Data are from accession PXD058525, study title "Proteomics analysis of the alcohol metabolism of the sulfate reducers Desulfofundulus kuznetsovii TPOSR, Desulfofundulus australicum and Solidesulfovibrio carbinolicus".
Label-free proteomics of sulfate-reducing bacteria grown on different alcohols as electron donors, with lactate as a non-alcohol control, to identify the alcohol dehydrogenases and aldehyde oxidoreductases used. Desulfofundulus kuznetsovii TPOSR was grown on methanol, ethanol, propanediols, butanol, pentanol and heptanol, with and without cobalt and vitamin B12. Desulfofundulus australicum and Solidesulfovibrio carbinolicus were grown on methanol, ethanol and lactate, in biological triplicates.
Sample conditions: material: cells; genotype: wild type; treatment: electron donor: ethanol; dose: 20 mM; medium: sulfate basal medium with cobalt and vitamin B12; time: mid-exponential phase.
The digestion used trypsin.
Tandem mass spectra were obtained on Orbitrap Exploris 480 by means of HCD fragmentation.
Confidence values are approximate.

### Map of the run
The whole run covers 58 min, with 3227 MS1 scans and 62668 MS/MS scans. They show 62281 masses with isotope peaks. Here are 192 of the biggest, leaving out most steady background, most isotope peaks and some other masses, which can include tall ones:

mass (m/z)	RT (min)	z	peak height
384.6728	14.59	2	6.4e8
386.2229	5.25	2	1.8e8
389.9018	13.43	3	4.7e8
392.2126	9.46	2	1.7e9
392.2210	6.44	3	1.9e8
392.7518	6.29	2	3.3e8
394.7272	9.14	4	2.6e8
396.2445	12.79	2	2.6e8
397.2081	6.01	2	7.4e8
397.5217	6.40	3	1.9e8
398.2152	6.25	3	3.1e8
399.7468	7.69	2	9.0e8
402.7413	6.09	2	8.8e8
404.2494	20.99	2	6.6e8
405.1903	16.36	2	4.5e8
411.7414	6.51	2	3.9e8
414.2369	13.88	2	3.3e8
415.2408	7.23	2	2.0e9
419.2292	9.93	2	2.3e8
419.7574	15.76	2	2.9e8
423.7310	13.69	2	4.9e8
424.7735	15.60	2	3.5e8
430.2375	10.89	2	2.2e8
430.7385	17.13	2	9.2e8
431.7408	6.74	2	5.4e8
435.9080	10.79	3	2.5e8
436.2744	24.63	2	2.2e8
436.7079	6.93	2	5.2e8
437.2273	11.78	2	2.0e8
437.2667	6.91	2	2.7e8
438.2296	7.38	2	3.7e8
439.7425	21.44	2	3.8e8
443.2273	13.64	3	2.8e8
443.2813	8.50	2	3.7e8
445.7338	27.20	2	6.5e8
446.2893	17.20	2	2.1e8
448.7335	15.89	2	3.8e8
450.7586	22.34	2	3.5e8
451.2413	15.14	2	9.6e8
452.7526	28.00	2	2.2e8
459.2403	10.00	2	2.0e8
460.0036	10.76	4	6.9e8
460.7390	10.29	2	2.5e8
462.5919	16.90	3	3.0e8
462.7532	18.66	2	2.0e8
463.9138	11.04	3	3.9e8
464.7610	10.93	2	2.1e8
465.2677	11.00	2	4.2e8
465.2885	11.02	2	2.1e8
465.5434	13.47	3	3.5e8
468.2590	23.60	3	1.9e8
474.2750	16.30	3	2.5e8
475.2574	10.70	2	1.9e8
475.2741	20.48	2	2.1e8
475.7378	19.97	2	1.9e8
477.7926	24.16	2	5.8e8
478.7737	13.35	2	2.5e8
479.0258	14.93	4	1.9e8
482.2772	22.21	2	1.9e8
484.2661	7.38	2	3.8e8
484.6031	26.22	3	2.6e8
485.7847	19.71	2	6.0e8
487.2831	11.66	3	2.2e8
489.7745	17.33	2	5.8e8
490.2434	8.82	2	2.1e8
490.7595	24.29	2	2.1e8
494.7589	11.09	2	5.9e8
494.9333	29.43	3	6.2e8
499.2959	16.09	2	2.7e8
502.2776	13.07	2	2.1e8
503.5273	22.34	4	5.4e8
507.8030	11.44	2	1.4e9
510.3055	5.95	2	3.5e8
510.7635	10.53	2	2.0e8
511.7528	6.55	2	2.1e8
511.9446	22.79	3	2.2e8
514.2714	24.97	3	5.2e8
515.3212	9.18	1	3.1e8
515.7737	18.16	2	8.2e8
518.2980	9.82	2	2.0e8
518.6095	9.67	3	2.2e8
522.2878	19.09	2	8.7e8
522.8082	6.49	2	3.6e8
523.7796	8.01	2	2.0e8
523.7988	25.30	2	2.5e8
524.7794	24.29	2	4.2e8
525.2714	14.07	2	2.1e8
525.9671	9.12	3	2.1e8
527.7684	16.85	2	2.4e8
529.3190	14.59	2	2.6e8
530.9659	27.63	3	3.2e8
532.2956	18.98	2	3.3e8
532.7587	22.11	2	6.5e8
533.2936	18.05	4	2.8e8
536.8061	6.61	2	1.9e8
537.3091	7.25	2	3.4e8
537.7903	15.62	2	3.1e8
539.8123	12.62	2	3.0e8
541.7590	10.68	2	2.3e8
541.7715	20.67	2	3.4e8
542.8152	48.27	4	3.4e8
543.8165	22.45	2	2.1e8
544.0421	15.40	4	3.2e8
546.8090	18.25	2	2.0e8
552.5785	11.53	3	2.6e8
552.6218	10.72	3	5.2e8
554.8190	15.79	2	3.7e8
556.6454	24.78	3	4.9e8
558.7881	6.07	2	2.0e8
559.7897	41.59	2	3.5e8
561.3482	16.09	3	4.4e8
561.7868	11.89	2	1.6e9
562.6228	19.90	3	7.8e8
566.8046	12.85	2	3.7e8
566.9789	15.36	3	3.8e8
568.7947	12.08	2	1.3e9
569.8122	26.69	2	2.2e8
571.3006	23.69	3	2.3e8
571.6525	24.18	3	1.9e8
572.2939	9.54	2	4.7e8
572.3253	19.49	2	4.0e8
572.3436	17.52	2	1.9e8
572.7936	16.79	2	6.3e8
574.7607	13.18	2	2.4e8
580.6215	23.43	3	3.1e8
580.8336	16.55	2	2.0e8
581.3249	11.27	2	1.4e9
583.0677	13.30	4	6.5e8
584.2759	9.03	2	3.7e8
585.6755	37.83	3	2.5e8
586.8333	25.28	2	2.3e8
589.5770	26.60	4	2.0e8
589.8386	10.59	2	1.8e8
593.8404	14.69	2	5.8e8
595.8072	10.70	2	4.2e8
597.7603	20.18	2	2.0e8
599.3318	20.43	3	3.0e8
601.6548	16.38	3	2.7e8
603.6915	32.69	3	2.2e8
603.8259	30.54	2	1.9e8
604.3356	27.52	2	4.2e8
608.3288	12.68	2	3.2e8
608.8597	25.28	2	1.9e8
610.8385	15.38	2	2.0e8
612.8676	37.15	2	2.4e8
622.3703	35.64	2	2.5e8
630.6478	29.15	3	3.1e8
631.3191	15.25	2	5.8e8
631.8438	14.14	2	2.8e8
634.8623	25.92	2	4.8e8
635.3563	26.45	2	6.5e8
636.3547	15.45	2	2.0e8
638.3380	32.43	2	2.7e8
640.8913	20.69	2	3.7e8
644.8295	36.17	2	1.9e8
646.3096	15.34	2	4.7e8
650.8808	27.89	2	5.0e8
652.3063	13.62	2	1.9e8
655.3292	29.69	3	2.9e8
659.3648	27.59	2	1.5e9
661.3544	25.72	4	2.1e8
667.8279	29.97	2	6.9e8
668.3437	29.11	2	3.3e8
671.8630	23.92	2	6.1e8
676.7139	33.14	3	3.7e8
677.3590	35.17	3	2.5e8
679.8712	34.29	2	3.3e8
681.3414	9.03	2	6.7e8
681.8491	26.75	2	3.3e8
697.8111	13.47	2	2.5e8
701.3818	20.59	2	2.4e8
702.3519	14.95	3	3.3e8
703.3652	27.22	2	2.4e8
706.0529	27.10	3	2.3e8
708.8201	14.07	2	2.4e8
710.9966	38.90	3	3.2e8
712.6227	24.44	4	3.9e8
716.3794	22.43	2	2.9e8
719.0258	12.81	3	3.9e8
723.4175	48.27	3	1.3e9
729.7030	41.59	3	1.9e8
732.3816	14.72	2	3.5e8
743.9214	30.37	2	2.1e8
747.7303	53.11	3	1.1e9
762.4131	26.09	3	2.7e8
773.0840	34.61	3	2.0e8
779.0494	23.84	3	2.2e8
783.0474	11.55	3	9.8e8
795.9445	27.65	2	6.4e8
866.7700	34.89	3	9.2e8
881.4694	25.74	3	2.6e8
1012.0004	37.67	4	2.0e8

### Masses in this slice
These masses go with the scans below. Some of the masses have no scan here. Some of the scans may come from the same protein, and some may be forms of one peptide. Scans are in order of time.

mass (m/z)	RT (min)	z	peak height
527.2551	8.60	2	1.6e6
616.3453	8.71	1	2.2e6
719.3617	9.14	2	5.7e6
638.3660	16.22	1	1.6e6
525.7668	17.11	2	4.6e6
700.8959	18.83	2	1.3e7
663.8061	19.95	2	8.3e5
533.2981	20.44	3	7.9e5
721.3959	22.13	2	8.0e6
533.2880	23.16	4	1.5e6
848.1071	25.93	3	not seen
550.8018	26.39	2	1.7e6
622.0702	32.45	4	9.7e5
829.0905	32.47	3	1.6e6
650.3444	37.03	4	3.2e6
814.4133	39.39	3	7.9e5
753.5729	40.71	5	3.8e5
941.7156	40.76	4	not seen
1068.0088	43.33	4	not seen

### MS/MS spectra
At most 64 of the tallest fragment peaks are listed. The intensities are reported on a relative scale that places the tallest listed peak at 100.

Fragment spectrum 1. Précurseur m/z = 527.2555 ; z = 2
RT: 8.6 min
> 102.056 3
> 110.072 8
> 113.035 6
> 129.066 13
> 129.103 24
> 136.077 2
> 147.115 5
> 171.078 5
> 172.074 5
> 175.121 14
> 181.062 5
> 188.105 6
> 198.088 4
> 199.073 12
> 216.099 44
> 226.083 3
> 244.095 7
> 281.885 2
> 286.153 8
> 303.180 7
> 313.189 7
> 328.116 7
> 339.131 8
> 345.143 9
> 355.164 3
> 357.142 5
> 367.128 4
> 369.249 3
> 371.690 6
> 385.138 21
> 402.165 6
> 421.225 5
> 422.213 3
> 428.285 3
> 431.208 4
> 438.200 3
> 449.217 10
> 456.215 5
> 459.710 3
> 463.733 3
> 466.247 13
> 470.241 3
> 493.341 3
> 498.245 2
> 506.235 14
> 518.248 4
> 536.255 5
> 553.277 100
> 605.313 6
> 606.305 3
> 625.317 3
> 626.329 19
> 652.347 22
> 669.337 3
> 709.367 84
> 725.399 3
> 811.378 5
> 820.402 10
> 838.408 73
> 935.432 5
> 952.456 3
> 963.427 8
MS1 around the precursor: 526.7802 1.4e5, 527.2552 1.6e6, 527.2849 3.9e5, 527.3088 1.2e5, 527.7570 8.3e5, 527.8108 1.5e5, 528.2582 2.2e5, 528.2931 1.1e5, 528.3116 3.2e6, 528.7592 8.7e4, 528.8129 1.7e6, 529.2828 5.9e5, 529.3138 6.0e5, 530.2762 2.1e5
Plausible peptides:
1) TNEGVSYQR, 0.99
From: Chemotaxis protein (C3Y92_18245, A0A4P6HP75, Solidesulfovibrio carbinolicus)
Ion assignments:
102.056	Imm-E
136.077	Imm-Y
175.121	y1
188.105	a2
198.088	b2-H2O
199.073	b2-NH3
216.099	b2
226.083	internal NE-H2O
244.095	internal NE
286.153	y2-NH3
303.180	y2
328.116	b3-NH3
345.143	b3
385.138	b4-NH3
402.165	b4
449.217	y3-NH3
466.247	y3
518.248	parent-H2O++
536.255	y4-NH3
553.277	y4
652.347	y5
709.367	y6
820.402	y7-H2O
838.408	y7
935.432	y8-NH3
952.456	y8

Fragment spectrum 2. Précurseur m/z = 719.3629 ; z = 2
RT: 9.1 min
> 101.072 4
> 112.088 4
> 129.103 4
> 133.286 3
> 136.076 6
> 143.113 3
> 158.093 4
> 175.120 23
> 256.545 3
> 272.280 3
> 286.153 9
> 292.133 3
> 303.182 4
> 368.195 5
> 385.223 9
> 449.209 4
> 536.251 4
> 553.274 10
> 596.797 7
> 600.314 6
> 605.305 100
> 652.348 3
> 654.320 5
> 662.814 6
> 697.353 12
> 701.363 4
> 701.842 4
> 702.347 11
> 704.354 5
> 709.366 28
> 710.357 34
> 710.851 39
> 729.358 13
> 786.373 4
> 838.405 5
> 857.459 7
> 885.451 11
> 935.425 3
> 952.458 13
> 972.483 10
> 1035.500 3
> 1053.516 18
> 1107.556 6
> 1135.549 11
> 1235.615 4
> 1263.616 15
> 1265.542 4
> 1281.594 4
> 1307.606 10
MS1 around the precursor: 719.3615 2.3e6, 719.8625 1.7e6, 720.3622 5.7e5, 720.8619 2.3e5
Compared with scan 1, this peptide measures about 384.21 Da heavier. Shared peaks include that scan's y1, y2, y4, y5, y6, y7 and y8. Shifted by that mass: that scan's b2 to 600.314 (b5 here), b3 to 729.358 (b6 here), b4 to 786.373 (b7 here).
Plausible peptides:
1) IDRTNEGVSYQR, 0.99
From: Chemotaxis protein (C3Y92_18245, A0A4P6HP75, Solidesulfovibrio carbinolicus)
Ion assignments:
101.072	Imm-Q
112.088	Imm-R-NH3
136.076	Imm-Y
158.093	y1-NH3
175.120	y1
286.153	y2-NH3
292.133	internal YQ
303.182	y2
368.195	b3-NH3
385.223	b3
449.209	y3-NH3
536.251	y4-NH3
553.274	y4
596.797	y10-NH3++
600.314	b5
605.305	y10++
652.348	y5
654.320	y11-NH3++
662.814	y11++
701.363	a6
709.366	y6
710.357	parent-H2O++
710.851	parent-NH3++
729.358	b6
786.373	b7
838.405	y7
857.459	a8
885.451	b8
935.425	y8-NH3
952.458	y8
972.483	b9
1035.500	y9-H2O
1053.516	y9
1107.556	a10
1135.549	b10
1235.615	a11
1263.616	b11
1307.606	y11-NH3

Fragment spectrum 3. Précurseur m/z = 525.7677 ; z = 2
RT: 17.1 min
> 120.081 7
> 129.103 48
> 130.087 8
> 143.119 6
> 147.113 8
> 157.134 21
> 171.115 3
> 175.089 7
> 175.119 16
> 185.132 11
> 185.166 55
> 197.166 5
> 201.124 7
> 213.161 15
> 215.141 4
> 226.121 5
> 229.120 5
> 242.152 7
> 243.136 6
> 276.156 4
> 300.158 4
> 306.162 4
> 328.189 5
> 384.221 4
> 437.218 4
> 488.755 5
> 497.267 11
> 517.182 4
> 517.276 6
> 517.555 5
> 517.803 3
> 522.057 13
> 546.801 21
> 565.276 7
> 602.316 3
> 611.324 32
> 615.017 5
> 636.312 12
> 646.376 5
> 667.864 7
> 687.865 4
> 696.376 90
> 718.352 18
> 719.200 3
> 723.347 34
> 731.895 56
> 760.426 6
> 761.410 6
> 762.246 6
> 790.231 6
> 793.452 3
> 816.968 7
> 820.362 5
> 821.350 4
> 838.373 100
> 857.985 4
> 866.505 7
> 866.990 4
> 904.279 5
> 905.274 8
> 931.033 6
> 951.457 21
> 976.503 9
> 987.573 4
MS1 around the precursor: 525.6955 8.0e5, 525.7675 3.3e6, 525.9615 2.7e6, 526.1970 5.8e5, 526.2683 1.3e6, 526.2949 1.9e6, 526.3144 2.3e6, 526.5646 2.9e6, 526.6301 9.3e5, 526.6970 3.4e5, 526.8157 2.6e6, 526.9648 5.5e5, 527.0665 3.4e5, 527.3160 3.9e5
Plausible peptides:
1) VLDSAQFDR, 0.99
From: Chemotaxis protein (C3Y92_18245, A0A4P6HP75, Solidesulfovibrio carbinolicus)
Ion assignments:
120.081	Imm-F
175.119	y1
185.166	a2
213.161	b2
328.189	b3
437.218	y3
565.276	y4
636.312	y5
723.347	y6
820.362	y7-H2O
821.350	y7-NH3
838.373	y7
951.457	y8

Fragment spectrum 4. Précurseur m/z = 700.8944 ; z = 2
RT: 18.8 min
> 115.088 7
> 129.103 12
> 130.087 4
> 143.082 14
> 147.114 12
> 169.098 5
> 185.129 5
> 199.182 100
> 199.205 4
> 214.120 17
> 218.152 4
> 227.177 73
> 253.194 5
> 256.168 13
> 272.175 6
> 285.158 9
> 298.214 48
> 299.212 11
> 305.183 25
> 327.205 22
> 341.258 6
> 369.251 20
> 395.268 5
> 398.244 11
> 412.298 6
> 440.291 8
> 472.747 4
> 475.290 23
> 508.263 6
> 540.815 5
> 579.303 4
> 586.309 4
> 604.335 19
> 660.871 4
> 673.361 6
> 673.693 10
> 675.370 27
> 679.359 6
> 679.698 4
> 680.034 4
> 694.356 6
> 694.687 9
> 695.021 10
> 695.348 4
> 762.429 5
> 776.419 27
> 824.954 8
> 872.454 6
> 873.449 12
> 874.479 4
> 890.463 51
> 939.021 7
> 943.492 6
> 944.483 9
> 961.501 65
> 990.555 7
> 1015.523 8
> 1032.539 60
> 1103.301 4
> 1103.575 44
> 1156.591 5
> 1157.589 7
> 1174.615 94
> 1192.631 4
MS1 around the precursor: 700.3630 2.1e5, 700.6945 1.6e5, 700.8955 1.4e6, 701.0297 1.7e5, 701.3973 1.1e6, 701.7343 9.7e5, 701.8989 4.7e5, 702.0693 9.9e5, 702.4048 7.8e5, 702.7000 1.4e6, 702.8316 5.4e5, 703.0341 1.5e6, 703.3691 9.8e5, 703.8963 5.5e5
Plausible peptides:
1) LIAAAANTAEGISAK, 0.99
From: Chemotaxis protein (C3Y92_18245, A0A4P6HP75, Solidesulfovibrio carbinolicus)
Ion assignments:
115.088	internal AA-CO
129.103	y1-H2O
130.087	y1-NH3
143.082	internal AA
147.114	y1
185.129	internal IA
199.182	a2
214.120	internal AAA
218.152	y2
227.177	b2
256.168	internal IAA
285.158	internal AAAA
298.214	b3
305.183	y3
327.205	internal IAAA
341.258	a4
369.251	b4
440.291	b5
475.290	y5
508.263	y11-NH3++
579.303	y13-NH3++
604.335	y6
675.370	y7
776.419	y8
872.454	y9-H2O
890.463	y9
943.492	y10-H2O
944.483	y10-NH3
961.501	y10
1032.539	y11
1103.575	y12
1157.589	y13-NH3
1174.615	y13

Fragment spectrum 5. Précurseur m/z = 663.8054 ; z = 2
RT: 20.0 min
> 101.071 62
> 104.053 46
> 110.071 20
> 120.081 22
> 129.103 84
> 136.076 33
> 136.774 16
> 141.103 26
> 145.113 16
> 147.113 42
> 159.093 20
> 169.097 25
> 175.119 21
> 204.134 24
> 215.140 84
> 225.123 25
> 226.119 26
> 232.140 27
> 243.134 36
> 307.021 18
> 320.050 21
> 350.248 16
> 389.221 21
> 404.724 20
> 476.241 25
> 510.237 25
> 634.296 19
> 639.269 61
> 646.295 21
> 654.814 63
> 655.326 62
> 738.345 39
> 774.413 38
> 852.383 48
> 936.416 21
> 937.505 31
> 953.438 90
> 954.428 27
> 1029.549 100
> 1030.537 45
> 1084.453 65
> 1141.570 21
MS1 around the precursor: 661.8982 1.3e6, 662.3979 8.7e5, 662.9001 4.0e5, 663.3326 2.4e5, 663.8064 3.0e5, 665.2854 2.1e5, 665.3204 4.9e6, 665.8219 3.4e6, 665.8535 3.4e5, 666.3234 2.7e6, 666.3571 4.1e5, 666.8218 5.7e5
Plausible peptides:
1) EIMTNVEYDGR, 0.99
From: Chemotaxis protein (C3Y92_18245, A0A4P6HP75, Solidesulfovibrio carbinolicus)
Ion assignments:
104.053	Imm-M
136.076	Imm-Y
175.119	y1
215.140	a2
225.123	b2-H2O
232.140	y2
243.134	b2
510.237	y4
639.269	y5
738.345	y6
852.383	y7
936.416	y8-NH3
953.438	y8
1084.453	y9

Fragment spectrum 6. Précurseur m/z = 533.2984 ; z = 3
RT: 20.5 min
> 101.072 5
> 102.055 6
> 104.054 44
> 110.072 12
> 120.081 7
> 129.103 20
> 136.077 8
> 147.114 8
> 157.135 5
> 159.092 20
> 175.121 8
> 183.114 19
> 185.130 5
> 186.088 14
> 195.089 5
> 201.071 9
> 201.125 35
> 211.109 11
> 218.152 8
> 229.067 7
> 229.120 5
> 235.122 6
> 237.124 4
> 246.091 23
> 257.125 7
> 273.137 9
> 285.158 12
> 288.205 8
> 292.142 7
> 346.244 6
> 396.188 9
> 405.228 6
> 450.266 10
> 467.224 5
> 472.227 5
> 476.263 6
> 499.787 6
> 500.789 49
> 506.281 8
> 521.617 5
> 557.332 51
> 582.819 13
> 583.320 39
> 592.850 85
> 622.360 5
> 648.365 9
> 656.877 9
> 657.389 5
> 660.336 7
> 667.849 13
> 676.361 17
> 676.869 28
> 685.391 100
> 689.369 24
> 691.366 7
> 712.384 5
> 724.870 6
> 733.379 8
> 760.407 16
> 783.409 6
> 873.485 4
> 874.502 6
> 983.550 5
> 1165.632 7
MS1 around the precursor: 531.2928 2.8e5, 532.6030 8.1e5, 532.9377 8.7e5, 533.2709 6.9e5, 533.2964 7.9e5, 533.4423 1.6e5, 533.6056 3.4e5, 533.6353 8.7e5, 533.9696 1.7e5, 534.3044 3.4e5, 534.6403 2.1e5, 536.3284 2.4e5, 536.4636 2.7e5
Plausible peptides:
1) EVGQAITAVQQAARR, 0.98
From: Chemotaxis protein (C3Y92_18245, A0A4P6HP75, Solidesulfovibrio carbinolicus)
Ion assignments:
101.072	Imm-Q
102.055	a1
157.135	internal AI-CO
175.121	y1
185.130	internal AI
186.088	internal GQ
201.125	a2
211.109	b2-H2O
229.120	b2
257.125	internal QQ
285.158	internal VGQ
396.188	b4-H2O
450.266	y8++
467.224	b5-H2O
500.789	y9++
557.332	y10++
592.850	y11++
648.365	y12-NH3++
656.877	y12++
685.391	y13++
983.550	y9-NH3

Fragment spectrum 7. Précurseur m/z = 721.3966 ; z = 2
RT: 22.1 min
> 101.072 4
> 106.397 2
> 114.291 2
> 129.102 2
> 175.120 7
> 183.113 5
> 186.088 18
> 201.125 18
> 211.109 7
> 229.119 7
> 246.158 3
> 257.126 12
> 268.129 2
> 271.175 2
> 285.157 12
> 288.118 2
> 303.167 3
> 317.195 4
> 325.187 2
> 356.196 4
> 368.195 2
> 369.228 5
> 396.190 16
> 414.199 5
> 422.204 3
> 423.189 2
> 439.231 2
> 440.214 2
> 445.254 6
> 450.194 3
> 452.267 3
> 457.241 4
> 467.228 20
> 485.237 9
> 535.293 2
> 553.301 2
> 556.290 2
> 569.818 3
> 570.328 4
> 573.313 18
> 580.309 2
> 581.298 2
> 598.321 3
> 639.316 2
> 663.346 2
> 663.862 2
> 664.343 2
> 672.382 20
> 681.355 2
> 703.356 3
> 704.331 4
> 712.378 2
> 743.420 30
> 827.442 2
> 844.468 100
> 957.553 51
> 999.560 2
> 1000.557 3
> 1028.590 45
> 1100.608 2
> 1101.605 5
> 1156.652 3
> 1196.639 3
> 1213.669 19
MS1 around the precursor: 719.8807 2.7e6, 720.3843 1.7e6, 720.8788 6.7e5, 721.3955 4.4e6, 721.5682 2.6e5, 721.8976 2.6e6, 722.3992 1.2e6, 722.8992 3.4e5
Plausible peptides:
1) EVGQAITAVQQAAR, 0.99
From: Chemotaxis protein (C3Y92_18245, A0A4P6HP75, Solidesulfovibrio carbinolicus)
Ion assignments:
101.072	Imm-Q
175.120	y1
186.088	internal GQ
201.125	a2
211.109	b2-H2O
229.119	b2
246.158	y2
257.126	internal QQ
268.129	b3-H2O
285.157	internal VGQ
317.195	y3
356.196	internal VQQ
396.190	b4-H2O
414.199	b4
445.254	y4
457.241	a5
467.228	b5-H2O
485.237	b5
556.290	y5-NH3
569.818	y11-H2O++
570.328	a6
573.313	y5
580.309	b6-H2O
581.298	b6-NH3
598.321	b6
672.382	y6
681.355	b7-H2O
743.420	y7
827.442	y8-NH3
844.468	y8
957.553	y9
1028.590	y10
1156.652	y11
1196.639	b12
1213.669	y12

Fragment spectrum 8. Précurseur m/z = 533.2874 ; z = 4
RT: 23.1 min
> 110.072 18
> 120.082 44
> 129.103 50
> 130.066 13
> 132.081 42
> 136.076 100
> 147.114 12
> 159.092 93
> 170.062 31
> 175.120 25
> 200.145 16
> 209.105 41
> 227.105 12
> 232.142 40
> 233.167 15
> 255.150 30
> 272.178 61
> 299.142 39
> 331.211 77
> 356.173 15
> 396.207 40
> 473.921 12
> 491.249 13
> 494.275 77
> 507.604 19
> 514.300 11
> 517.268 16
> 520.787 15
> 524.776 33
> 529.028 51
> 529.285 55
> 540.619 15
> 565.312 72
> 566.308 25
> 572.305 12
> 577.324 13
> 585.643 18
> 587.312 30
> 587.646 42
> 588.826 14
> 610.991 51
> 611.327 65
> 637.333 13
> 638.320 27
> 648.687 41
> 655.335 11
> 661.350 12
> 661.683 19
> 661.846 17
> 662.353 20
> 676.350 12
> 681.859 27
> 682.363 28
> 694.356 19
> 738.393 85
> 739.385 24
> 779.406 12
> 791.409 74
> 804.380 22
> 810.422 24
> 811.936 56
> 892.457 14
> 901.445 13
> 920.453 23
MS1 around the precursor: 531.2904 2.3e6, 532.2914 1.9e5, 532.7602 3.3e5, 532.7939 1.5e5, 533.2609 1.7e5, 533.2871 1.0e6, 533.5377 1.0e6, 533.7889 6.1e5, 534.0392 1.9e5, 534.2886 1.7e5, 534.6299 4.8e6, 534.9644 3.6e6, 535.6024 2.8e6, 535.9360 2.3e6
Plausible peptides:
1) WLAHFLGEKKEPEAYVGR, 0.99
From: Chemotaxis protein (C3Y92_18245, A0A4P6HP75, Solidesulfovibrio carbinolicus)
Ion assignments:
110.072	Imm-H
120.082	Imm-F
136.076	Imm-Y
159.092	Imm-W
175.120	y1
209.105	internal AH
227.105	internal EP
232.142	y2
272.178	a2
331.211	y3
356.173	internal AHF
396.207	y7++
494.275	y4
524.776	y9++
529.028	parent-NH3++++
565.312	y5
587.312	y15+++
587.646	y15+++ 13C
588.826	y10++
610.991	y16+++
611.327	y16+++ 13C
637.333	b5-H2O
648.687	y17+++
655.335	b5
661.846	b11-NH3++
662.353	b11-NH3++ 13C
676.350	y6-H2O
681.859	y12++
682.363	y12++ 13C
694.356	y6
791.409	y7
810.422	b14-NH3++
811.936	y14++
920.453	y8

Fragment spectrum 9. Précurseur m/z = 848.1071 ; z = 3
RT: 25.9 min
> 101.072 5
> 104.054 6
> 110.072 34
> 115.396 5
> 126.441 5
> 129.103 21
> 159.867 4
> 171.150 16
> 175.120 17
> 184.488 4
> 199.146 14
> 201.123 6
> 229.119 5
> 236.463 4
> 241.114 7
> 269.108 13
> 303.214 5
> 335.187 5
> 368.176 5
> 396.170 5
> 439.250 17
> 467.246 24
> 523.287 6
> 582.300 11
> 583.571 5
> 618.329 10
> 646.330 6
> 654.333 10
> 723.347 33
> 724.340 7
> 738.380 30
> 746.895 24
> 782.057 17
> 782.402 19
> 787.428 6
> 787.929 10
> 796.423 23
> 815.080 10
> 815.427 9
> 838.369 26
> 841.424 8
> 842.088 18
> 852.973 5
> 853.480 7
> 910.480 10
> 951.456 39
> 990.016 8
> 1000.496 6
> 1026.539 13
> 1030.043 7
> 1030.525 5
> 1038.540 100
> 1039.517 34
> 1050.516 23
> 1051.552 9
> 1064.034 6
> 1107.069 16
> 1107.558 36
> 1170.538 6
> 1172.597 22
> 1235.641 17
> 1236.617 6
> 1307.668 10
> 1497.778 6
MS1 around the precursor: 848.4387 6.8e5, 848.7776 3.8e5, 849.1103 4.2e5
Against scan 3, this peptide measures about 1491.78 Da heavier. Shared peaks include that scan's y1, y6, y7 and y8.
Plausible peptides:
1) VVMHPIRPDFDGKVLDSAQFDR, 0.99
From: Chemotaxis protein (C3Y92_18245, A0A4P6HP75, Solidesulfovibrio carbinolicus)
Ion assignments:
101.072	Imm-Q
104.054	Imm-M
110.072	Imm-H
171.150	a2
175.120	y1
199.146	b2
201.123	internal LD-CO
229.119	internal LD
241.114	internal MH-CO
269.108	internal MH
368.176	internal VMH
439.250	a4
467.246	b4
523.287	b9++
618.329	y11++
654.333	b11++
723.347	y6
738.380	b13-NH3++
746.895	b13++
782.057	y20+++
787.428	b14-H2O++
787.929	b14-NH3++
796.423	b14++
815.080	y21+++
838.369	y7
842.088	parent-H2O+++
852.973	b15++
853.480	b15++ 13C
910.480	b16++
951.456	y8
990.016	y17++
1038.540	y18++
1050.516	y9
1107.069	y19++
1172.597	y20++
1235.641	y11
1307.668	b11

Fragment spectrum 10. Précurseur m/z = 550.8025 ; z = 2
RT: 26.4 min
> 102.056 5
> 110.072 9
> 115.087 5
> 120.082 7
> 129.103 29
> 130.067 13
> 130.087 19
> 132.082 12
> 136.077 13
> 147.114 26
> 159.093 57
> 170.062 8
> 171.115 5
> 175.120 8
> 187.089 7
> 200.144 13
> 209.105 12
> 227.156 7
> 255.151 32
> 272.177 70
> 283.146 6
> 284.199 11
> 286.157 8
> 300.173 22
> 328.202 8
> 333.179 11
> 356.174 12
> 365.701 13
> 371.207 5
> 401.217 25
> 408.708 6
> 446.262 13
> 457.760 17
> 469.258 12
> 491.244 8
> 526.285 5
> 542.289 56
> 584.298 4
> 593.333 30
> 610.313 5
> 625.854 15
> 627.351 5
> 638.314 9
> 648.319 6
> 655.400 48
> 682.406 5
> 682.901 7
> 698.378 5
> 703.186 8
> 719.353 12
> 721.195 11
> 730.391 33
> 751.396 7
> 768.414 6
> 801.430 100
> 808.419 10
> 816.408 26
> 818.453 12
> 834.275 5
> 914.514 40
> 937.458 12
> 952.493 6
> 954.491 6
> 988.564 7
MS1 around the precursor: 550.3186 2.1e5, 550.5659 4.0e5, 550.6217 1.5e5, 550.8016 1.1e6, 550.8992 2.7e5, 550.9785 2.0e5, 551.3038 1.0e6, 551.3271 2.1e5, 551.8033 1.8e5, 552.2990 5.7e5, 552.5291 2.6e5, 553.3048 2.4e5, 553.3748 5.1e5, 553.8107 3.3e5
Plausible peptides:
1) WLAHFLGEK, 0.99
From: Chemotaxis protein (C3Y92_18245, A0A4P6HP75, Solidesulfovibrio carbinolicus)
Ion assignments:
102.056	Imm-E
110.072	Imm-H
120.082	Imm-F
129.103	y1-H2O
130.087	y1-NH3
147.114	y1
159.093	Imm-W
171.115	internal LG
209.105	internal AH
272.177	a2
300.173	b2
333.179	y3
356.174	internal AHF
365.701	y6++
371.207	b3
401.217	y7++
446.262	y4
457.760	y8++
469.258	internal LAHF
542.289	parent-NH3++
593.333	y5
730.391	y6
768.414	b6
801.430	y7
914.514	y8
954.491	b8

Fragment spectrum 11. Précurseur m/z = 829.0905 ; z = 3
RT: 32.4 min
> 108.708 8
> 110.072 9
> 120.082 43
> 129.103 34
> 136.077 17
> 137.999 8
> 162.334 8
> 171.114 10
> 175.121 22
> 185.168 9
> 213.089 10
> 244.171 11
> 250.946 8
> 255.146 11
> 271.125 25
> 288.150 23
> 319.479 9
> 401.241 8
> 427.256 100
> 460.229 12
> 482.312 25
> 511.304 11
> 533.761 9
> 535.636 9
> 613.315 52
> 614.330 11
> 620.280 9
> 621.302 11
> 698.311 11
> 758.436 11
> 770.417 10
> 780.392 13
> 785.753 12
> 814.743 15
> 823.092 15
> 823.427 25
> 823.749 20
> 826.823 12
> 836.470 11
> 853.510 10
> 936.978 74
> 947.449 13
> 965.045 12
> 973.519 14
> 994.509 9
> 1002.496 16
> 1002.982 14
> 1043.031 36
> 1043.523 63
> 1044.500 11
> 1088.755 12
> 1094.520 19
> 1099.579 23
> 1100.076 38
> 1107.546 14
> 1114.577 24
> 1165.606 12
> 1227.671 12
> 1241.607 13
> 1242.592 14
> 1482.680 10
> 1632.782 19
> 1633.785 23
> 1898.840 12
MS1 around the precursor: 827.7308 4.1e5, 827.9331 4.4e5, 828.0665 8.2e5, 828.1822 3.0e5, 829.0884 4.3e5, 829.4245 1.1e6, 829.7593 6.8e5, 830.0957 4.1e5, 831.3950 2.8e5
Plausible peptides:
1) MRLPDGNYFFIYDNTRPIPR, 0.99
From: Chemotaxis protein (C3Y92_18245, A0A4P6HP75, Solidesulfovibrio carbinolicus)
Ion assignments:
120.082	Imm-F
136.077	Imm-Y
175.121	y1
213.089	internal PD
255.146	y2-NH3
271.125	b2-NH3
288.150	b2
401.241	b3
427.256	y7++
482.312	y4
613.315	b5
614.330	y10-NH3++
621.302	b10++
823.092	parent-H2O+++
823.427	parent-NH3+++
836.470	y7-NH3
853.510	y7
936.978	y15++
947.449	b8
994.509	y16++
1002.496	b16++
1043.031	y17++
1094.520	b9
1099.579	y18++
1100.076	y18++ 13C
1107.546	b18++
1114.577	y9-NH3
1227.671	y10-NH3
1241.607	b10
1632.782	b13
1633.785	b13 13C

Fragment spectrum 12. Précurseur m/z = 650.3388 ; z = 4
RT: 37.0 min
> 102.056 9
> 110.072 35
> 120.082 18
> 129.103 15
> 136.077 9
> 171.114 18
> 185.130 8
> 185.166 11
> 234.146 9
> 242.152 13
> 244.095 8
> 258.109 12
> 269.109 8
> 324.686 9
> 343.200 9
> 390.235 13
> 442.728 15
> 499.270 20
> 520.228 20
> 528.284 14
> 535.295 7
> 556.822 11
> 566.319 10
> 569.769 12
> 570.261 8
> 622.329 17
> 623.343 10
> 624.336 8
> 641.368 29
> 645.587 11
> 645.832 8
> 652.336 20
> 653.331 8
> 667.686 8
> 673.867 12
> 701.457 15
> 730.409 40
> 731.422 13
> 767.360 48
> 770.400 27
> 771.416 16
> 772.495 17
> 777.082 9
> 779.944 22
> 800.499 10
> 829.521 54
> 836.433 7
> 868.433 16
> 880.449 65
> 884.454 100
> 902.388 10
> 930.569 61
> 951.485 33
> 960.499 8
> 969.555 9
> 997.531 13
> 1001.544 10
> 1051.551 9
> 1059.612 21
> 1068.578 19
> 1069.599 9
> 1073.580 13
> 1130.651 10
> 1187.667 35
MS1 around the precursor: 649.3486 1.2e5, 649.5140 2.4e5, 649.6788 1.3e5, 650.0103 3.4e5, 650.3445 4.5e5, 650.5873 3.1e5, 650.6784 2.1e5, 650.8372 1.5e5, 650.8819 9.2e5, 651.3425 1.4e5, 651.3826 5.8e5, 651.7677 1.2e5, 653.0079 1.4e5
Plausible peptides:
1) HMNDVFASHVIVSQVLGDVMSRR via the M+1 peak, 0.90
From: Chemotaxis protein (C3Y92_18245, A0A4P6HP75, Solidesulfovibrio carbinolicus)
Ion assignments:
110.072	Imm-H
120.082	Imm-F
269.109	b2
324.686	y5++
520.228	b9++
569.769	b10++
624.336	y11++
645.587	parent-H2O++++
645.832	parent-NH3++++
673.867	y12++
730.409	y13++
777.082	y21+++
779.944	y14++
880.449	b16-H2O++
902.388	b8

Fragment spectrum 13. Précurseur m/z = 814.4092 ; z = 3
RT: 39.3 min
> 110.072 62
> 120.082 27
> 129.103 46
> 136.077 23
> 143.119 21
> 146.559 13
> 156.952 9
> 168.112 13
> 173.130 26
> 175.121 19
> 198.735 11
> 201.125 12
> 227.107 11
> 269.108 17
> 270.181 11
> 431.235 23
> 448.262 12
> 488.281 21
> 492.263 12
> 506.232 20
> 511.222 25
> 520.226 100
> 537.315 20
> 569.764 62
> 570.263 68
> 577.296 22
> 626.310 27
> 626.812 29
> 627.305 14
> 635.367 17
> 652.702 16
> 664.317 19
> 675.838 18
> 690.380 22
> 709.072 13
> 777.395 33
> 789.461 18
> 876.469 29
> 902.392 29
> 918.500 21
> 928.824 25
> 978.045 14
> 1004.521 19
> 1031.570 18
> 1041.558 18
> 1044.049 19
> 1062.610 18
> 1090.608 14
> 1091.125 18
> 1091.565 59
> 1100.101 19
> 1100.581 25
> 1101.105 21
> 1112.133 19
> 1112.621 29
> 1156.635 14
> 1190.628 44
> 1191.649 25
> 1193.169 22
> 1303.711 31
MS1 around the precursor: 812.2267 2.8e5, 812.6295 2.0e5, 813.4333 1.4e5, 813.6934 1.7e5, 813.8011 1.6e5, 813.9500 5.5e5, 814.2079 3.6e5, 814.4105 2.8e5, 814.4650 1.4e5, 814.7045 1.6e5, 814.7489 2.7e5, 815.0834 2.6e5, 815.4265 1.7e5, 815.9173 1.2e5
Plausible peptides:
1) HMNDVFASHVIVSQVLGDVMSR, 0.99
From: Chemotaxis protein (C3Y92_18245, A0A4P6HP75, Solidesulfovibrio carbinolicus)
Ion assignments:
110.072	Imm-H
120.082	Imm-F
175.121	y1
269.108	b2
270.181	internal VLG
492.263	y4
511.222	b9-H2O++
520.226	b9++
569.764	b10++
570.263	b10++ 13C
626.310	b11++
626.812	b11++ 13C
664.317	y6
675.838	b12++
777.395	y7
876.469	y8
902.392	b8
1004.521	y9
1091.565	y10
1190.628	y11
1303.711	y12
Likely co-fragmented peptide: VLREHPEIVVEAIRQQGPAVLEVIETTAR, 4+, precursor 813.96. Ions: y5 577.296, b5 635.367, y6 690.380, y8 918.500

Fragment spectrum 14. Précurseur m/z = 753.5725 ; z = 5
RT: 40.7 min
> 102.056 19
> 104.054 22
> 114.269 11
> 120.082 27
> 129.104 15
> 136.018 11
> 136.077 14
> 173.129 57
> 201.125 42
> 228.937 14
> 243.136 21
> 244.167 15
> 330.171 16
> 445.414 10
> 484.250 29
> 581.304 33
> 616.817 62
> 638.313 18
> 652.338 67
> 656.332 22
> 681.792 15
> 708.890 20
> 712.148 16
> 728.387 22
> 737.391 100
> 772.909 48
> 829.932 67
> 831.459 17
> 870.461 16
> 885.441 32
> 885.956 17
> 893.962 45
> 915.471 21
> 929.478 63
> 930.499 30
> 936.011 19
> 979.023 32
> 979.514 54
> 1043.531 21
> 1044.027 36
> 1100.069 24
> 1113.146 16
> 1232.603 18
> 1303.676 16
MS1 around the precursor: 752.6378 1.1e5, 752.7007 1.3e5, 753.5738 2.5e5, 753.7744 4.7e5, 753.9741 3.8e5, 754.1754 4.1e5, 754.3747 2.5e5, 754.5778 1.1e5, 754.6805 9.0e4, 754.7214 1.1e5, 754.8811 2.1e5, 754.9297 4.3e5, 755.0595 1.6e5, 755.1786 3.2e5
Plausible peptides:
1) SIETATAMEEMNASVLEVAQNAGLAAGSADEAKEKAR, 0.90
From: Chemotaxis protein (C3Y92_18245, A0A4P6HP75, Solidesulfovibrio carbinolicus)
Ion assignments:
102.056	Imm-E
104.054	Imm-M
173.129	a2
201.125	b2
243.136	internal IE
330.171	b3
484.250	b5-H2O
581.304	y11++
616.817	y12++
652.338	y13++
656.332	b7-H2O
708.890	y14++
728.387	y15-H2O++
737.391	y15++
772.909	y16++
829.932	y17++
831.459	y7
885.441	y18-NH3++
893.962	y18++
929.478	y19++
979.023	y20++
1043.531	y21++
1044.027	y21++ 13C
1100.069	y22++
1232.603	y12
1303.676	y13

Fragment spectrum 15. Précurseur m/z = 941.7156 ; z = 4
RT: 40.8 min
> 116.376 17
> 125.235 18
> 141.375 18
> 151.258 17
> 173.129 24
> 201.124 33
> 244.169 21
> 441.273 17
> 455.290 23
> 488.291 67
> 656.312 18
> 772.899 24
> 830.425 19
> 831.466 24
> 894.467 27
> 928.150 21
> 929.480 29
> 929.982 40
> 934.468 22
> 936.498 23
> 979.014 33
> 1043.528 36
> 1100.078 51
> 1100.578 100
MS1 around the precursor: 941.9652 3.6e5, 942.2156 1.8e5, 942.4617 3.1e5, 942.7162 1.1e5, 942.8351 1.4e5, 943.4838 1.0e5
The same neutral mass as scan 14, at another charge and at about the same time. Shared peaks include scan 14's b2, y7, y16++, y19++, y20++, y21++ and y22++.
Plausible peptides:
1) SIETATAMEEMNASVLEVAQNAGLAAGSADEAKEKAR, 0.60
From: Chemotaxis protein (C3Y92_18245, A0A4P6HP75, Solidesulfovibrio carbinolicus), if the peptide is right
Ion assignments:
173.129	a2
201.124	b2
441.273	internal VLEV
772.899	y16++
831.466	y7
929.480	y19++
929.982	y19++ 13C
979.014	y20++
1043.528	y21++
1100.078	y22++
1100.578	y22++ 13C

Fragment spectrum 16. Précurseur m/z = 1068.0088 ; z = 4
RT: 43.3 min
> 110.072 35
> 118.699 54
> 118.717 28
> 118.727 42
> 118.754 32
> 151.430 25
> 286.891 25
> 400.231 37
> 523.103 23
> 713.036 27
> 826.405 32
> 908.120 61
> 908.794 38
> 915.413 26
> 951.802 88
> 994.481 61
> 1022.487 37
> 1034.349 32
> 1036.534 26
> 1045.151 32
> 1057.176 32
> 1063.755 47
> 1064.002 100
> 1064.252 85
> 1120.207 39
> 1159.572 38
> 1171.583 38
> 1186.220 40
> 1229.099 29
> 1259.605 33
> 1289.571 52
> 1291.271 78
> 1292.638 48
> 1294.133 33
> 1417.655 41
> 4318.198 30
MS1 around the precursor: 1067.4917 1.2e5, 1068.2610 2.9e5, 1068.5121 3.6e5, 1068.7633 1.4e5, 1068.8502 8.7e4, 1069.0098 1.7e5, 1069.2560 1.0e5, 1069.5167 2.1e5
Plausible peptides:
1) AGMDASVDAVRGLNDETRELGALIEHMQTSGEAEAEDQPR, 0.60
From: Chemotaxis protein (C3Y92_18245, A0A4P6HP75, Solidesulfovibrio carbinolicus), if the peptide is right
Ion assignments:
110.072	Imm-H
400.231	y3
915.413	y8
1063.755	parent-NH3++++
1064.002	parent-NH3++++ 13C
1064.252	parent-NH3++++ 13C2
1171.583	b23++
1289.571	y12
1292.638	b25++
1417.655	b27-H2O++

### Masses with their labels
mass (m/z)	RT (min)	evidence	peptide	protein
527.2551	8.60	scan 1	TNEGVSYQR	Chemotaxis protein (A0A4P6HP75)
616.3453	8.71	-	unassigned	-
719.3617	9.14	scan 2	IDRTNEGVSYQR	Chemotaxis protein (A0A4P6HP75)
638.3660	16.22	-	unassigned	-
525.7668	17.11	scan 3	VLDSAQFDR	Chemotaxis protein (A0A4P6HP75)
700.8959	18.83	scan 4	LIAAAANTAEGISAK	Chemotaxis protein (A0A4P6HP75)
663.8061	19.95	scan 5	EIMTNVEYDGR	Chemotaxis protein (A0A4P6HP75)
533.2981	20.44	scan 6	EVGQAITAVQQAARR	Chemotaxis protein (A0A4P6HP75)
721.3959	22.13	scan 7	EVGQAITAVQQAAR	Chemotaxis protein (A0A4P6HP75)
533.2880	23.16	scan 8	WLAHFLGEKKEPEAYVGR	Chemotaxis protein (A0A4P6HP75)
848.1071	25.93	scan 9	VVMHPIRPDFDGKVLDSAQFDR	Chemotaxis protein (A0A4P6HP75)
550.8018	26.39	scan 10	WLAHFLGEK	Chemotaxis protein (A0A4P6HP75)
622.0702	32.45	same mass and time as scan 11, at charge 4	MRLPDGNYFFIYDNTRPIPR	Chemotaxis protein (A0A4P6HP75)
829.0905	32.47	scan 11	MRLPDGNYFFIYDNTRPIPR	Chemotaxis protein (A0A4P6HP75)
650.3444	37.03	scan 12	HMNDVFASHVIVSQVLGDVMSRR via the M+1 peak	Chemotaxis protein (A0A4P6HP75)
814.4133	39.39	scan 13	HMNDVFASHVIVSQVLGDVMSR	Chemotaxis protein (A0A4P6HP75)
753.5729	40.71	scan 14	SIETATAMEEMNASVLEVAQNAGLAAGSADEAKEKAR	Chemotaxis protein (A0A4P6HP75)
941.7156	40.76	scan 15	SIETATAMEEMNASVLEVAQNAGLAAGSADEAKEKAR (uncertain)	Chemotaxis protein (A0A4P6HP75), if the peptide is right
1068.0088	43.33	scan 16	AGMDASVDAVRGLNDETRELGALIEHMQTSGEAEAEDQPR (uncertain)	Chemotaxis protein (A0A4P6HP75), if the peptide is right

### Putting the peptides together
- Scans 1, 2, 3, 4, 5, 6, 7, 8, 9, 10, 11, 12, 13 and 14: 14 peptides of Chemotaxis protein (C3Y92_18245, A0A4P6HP75, Solidesulfovibrio carbinolicus). These scans cover residues 241-282, 486-537, 586-600, 612-623, 626-662 and 754-768 of its 884 residues. Scans 15 and 16 may belong here too.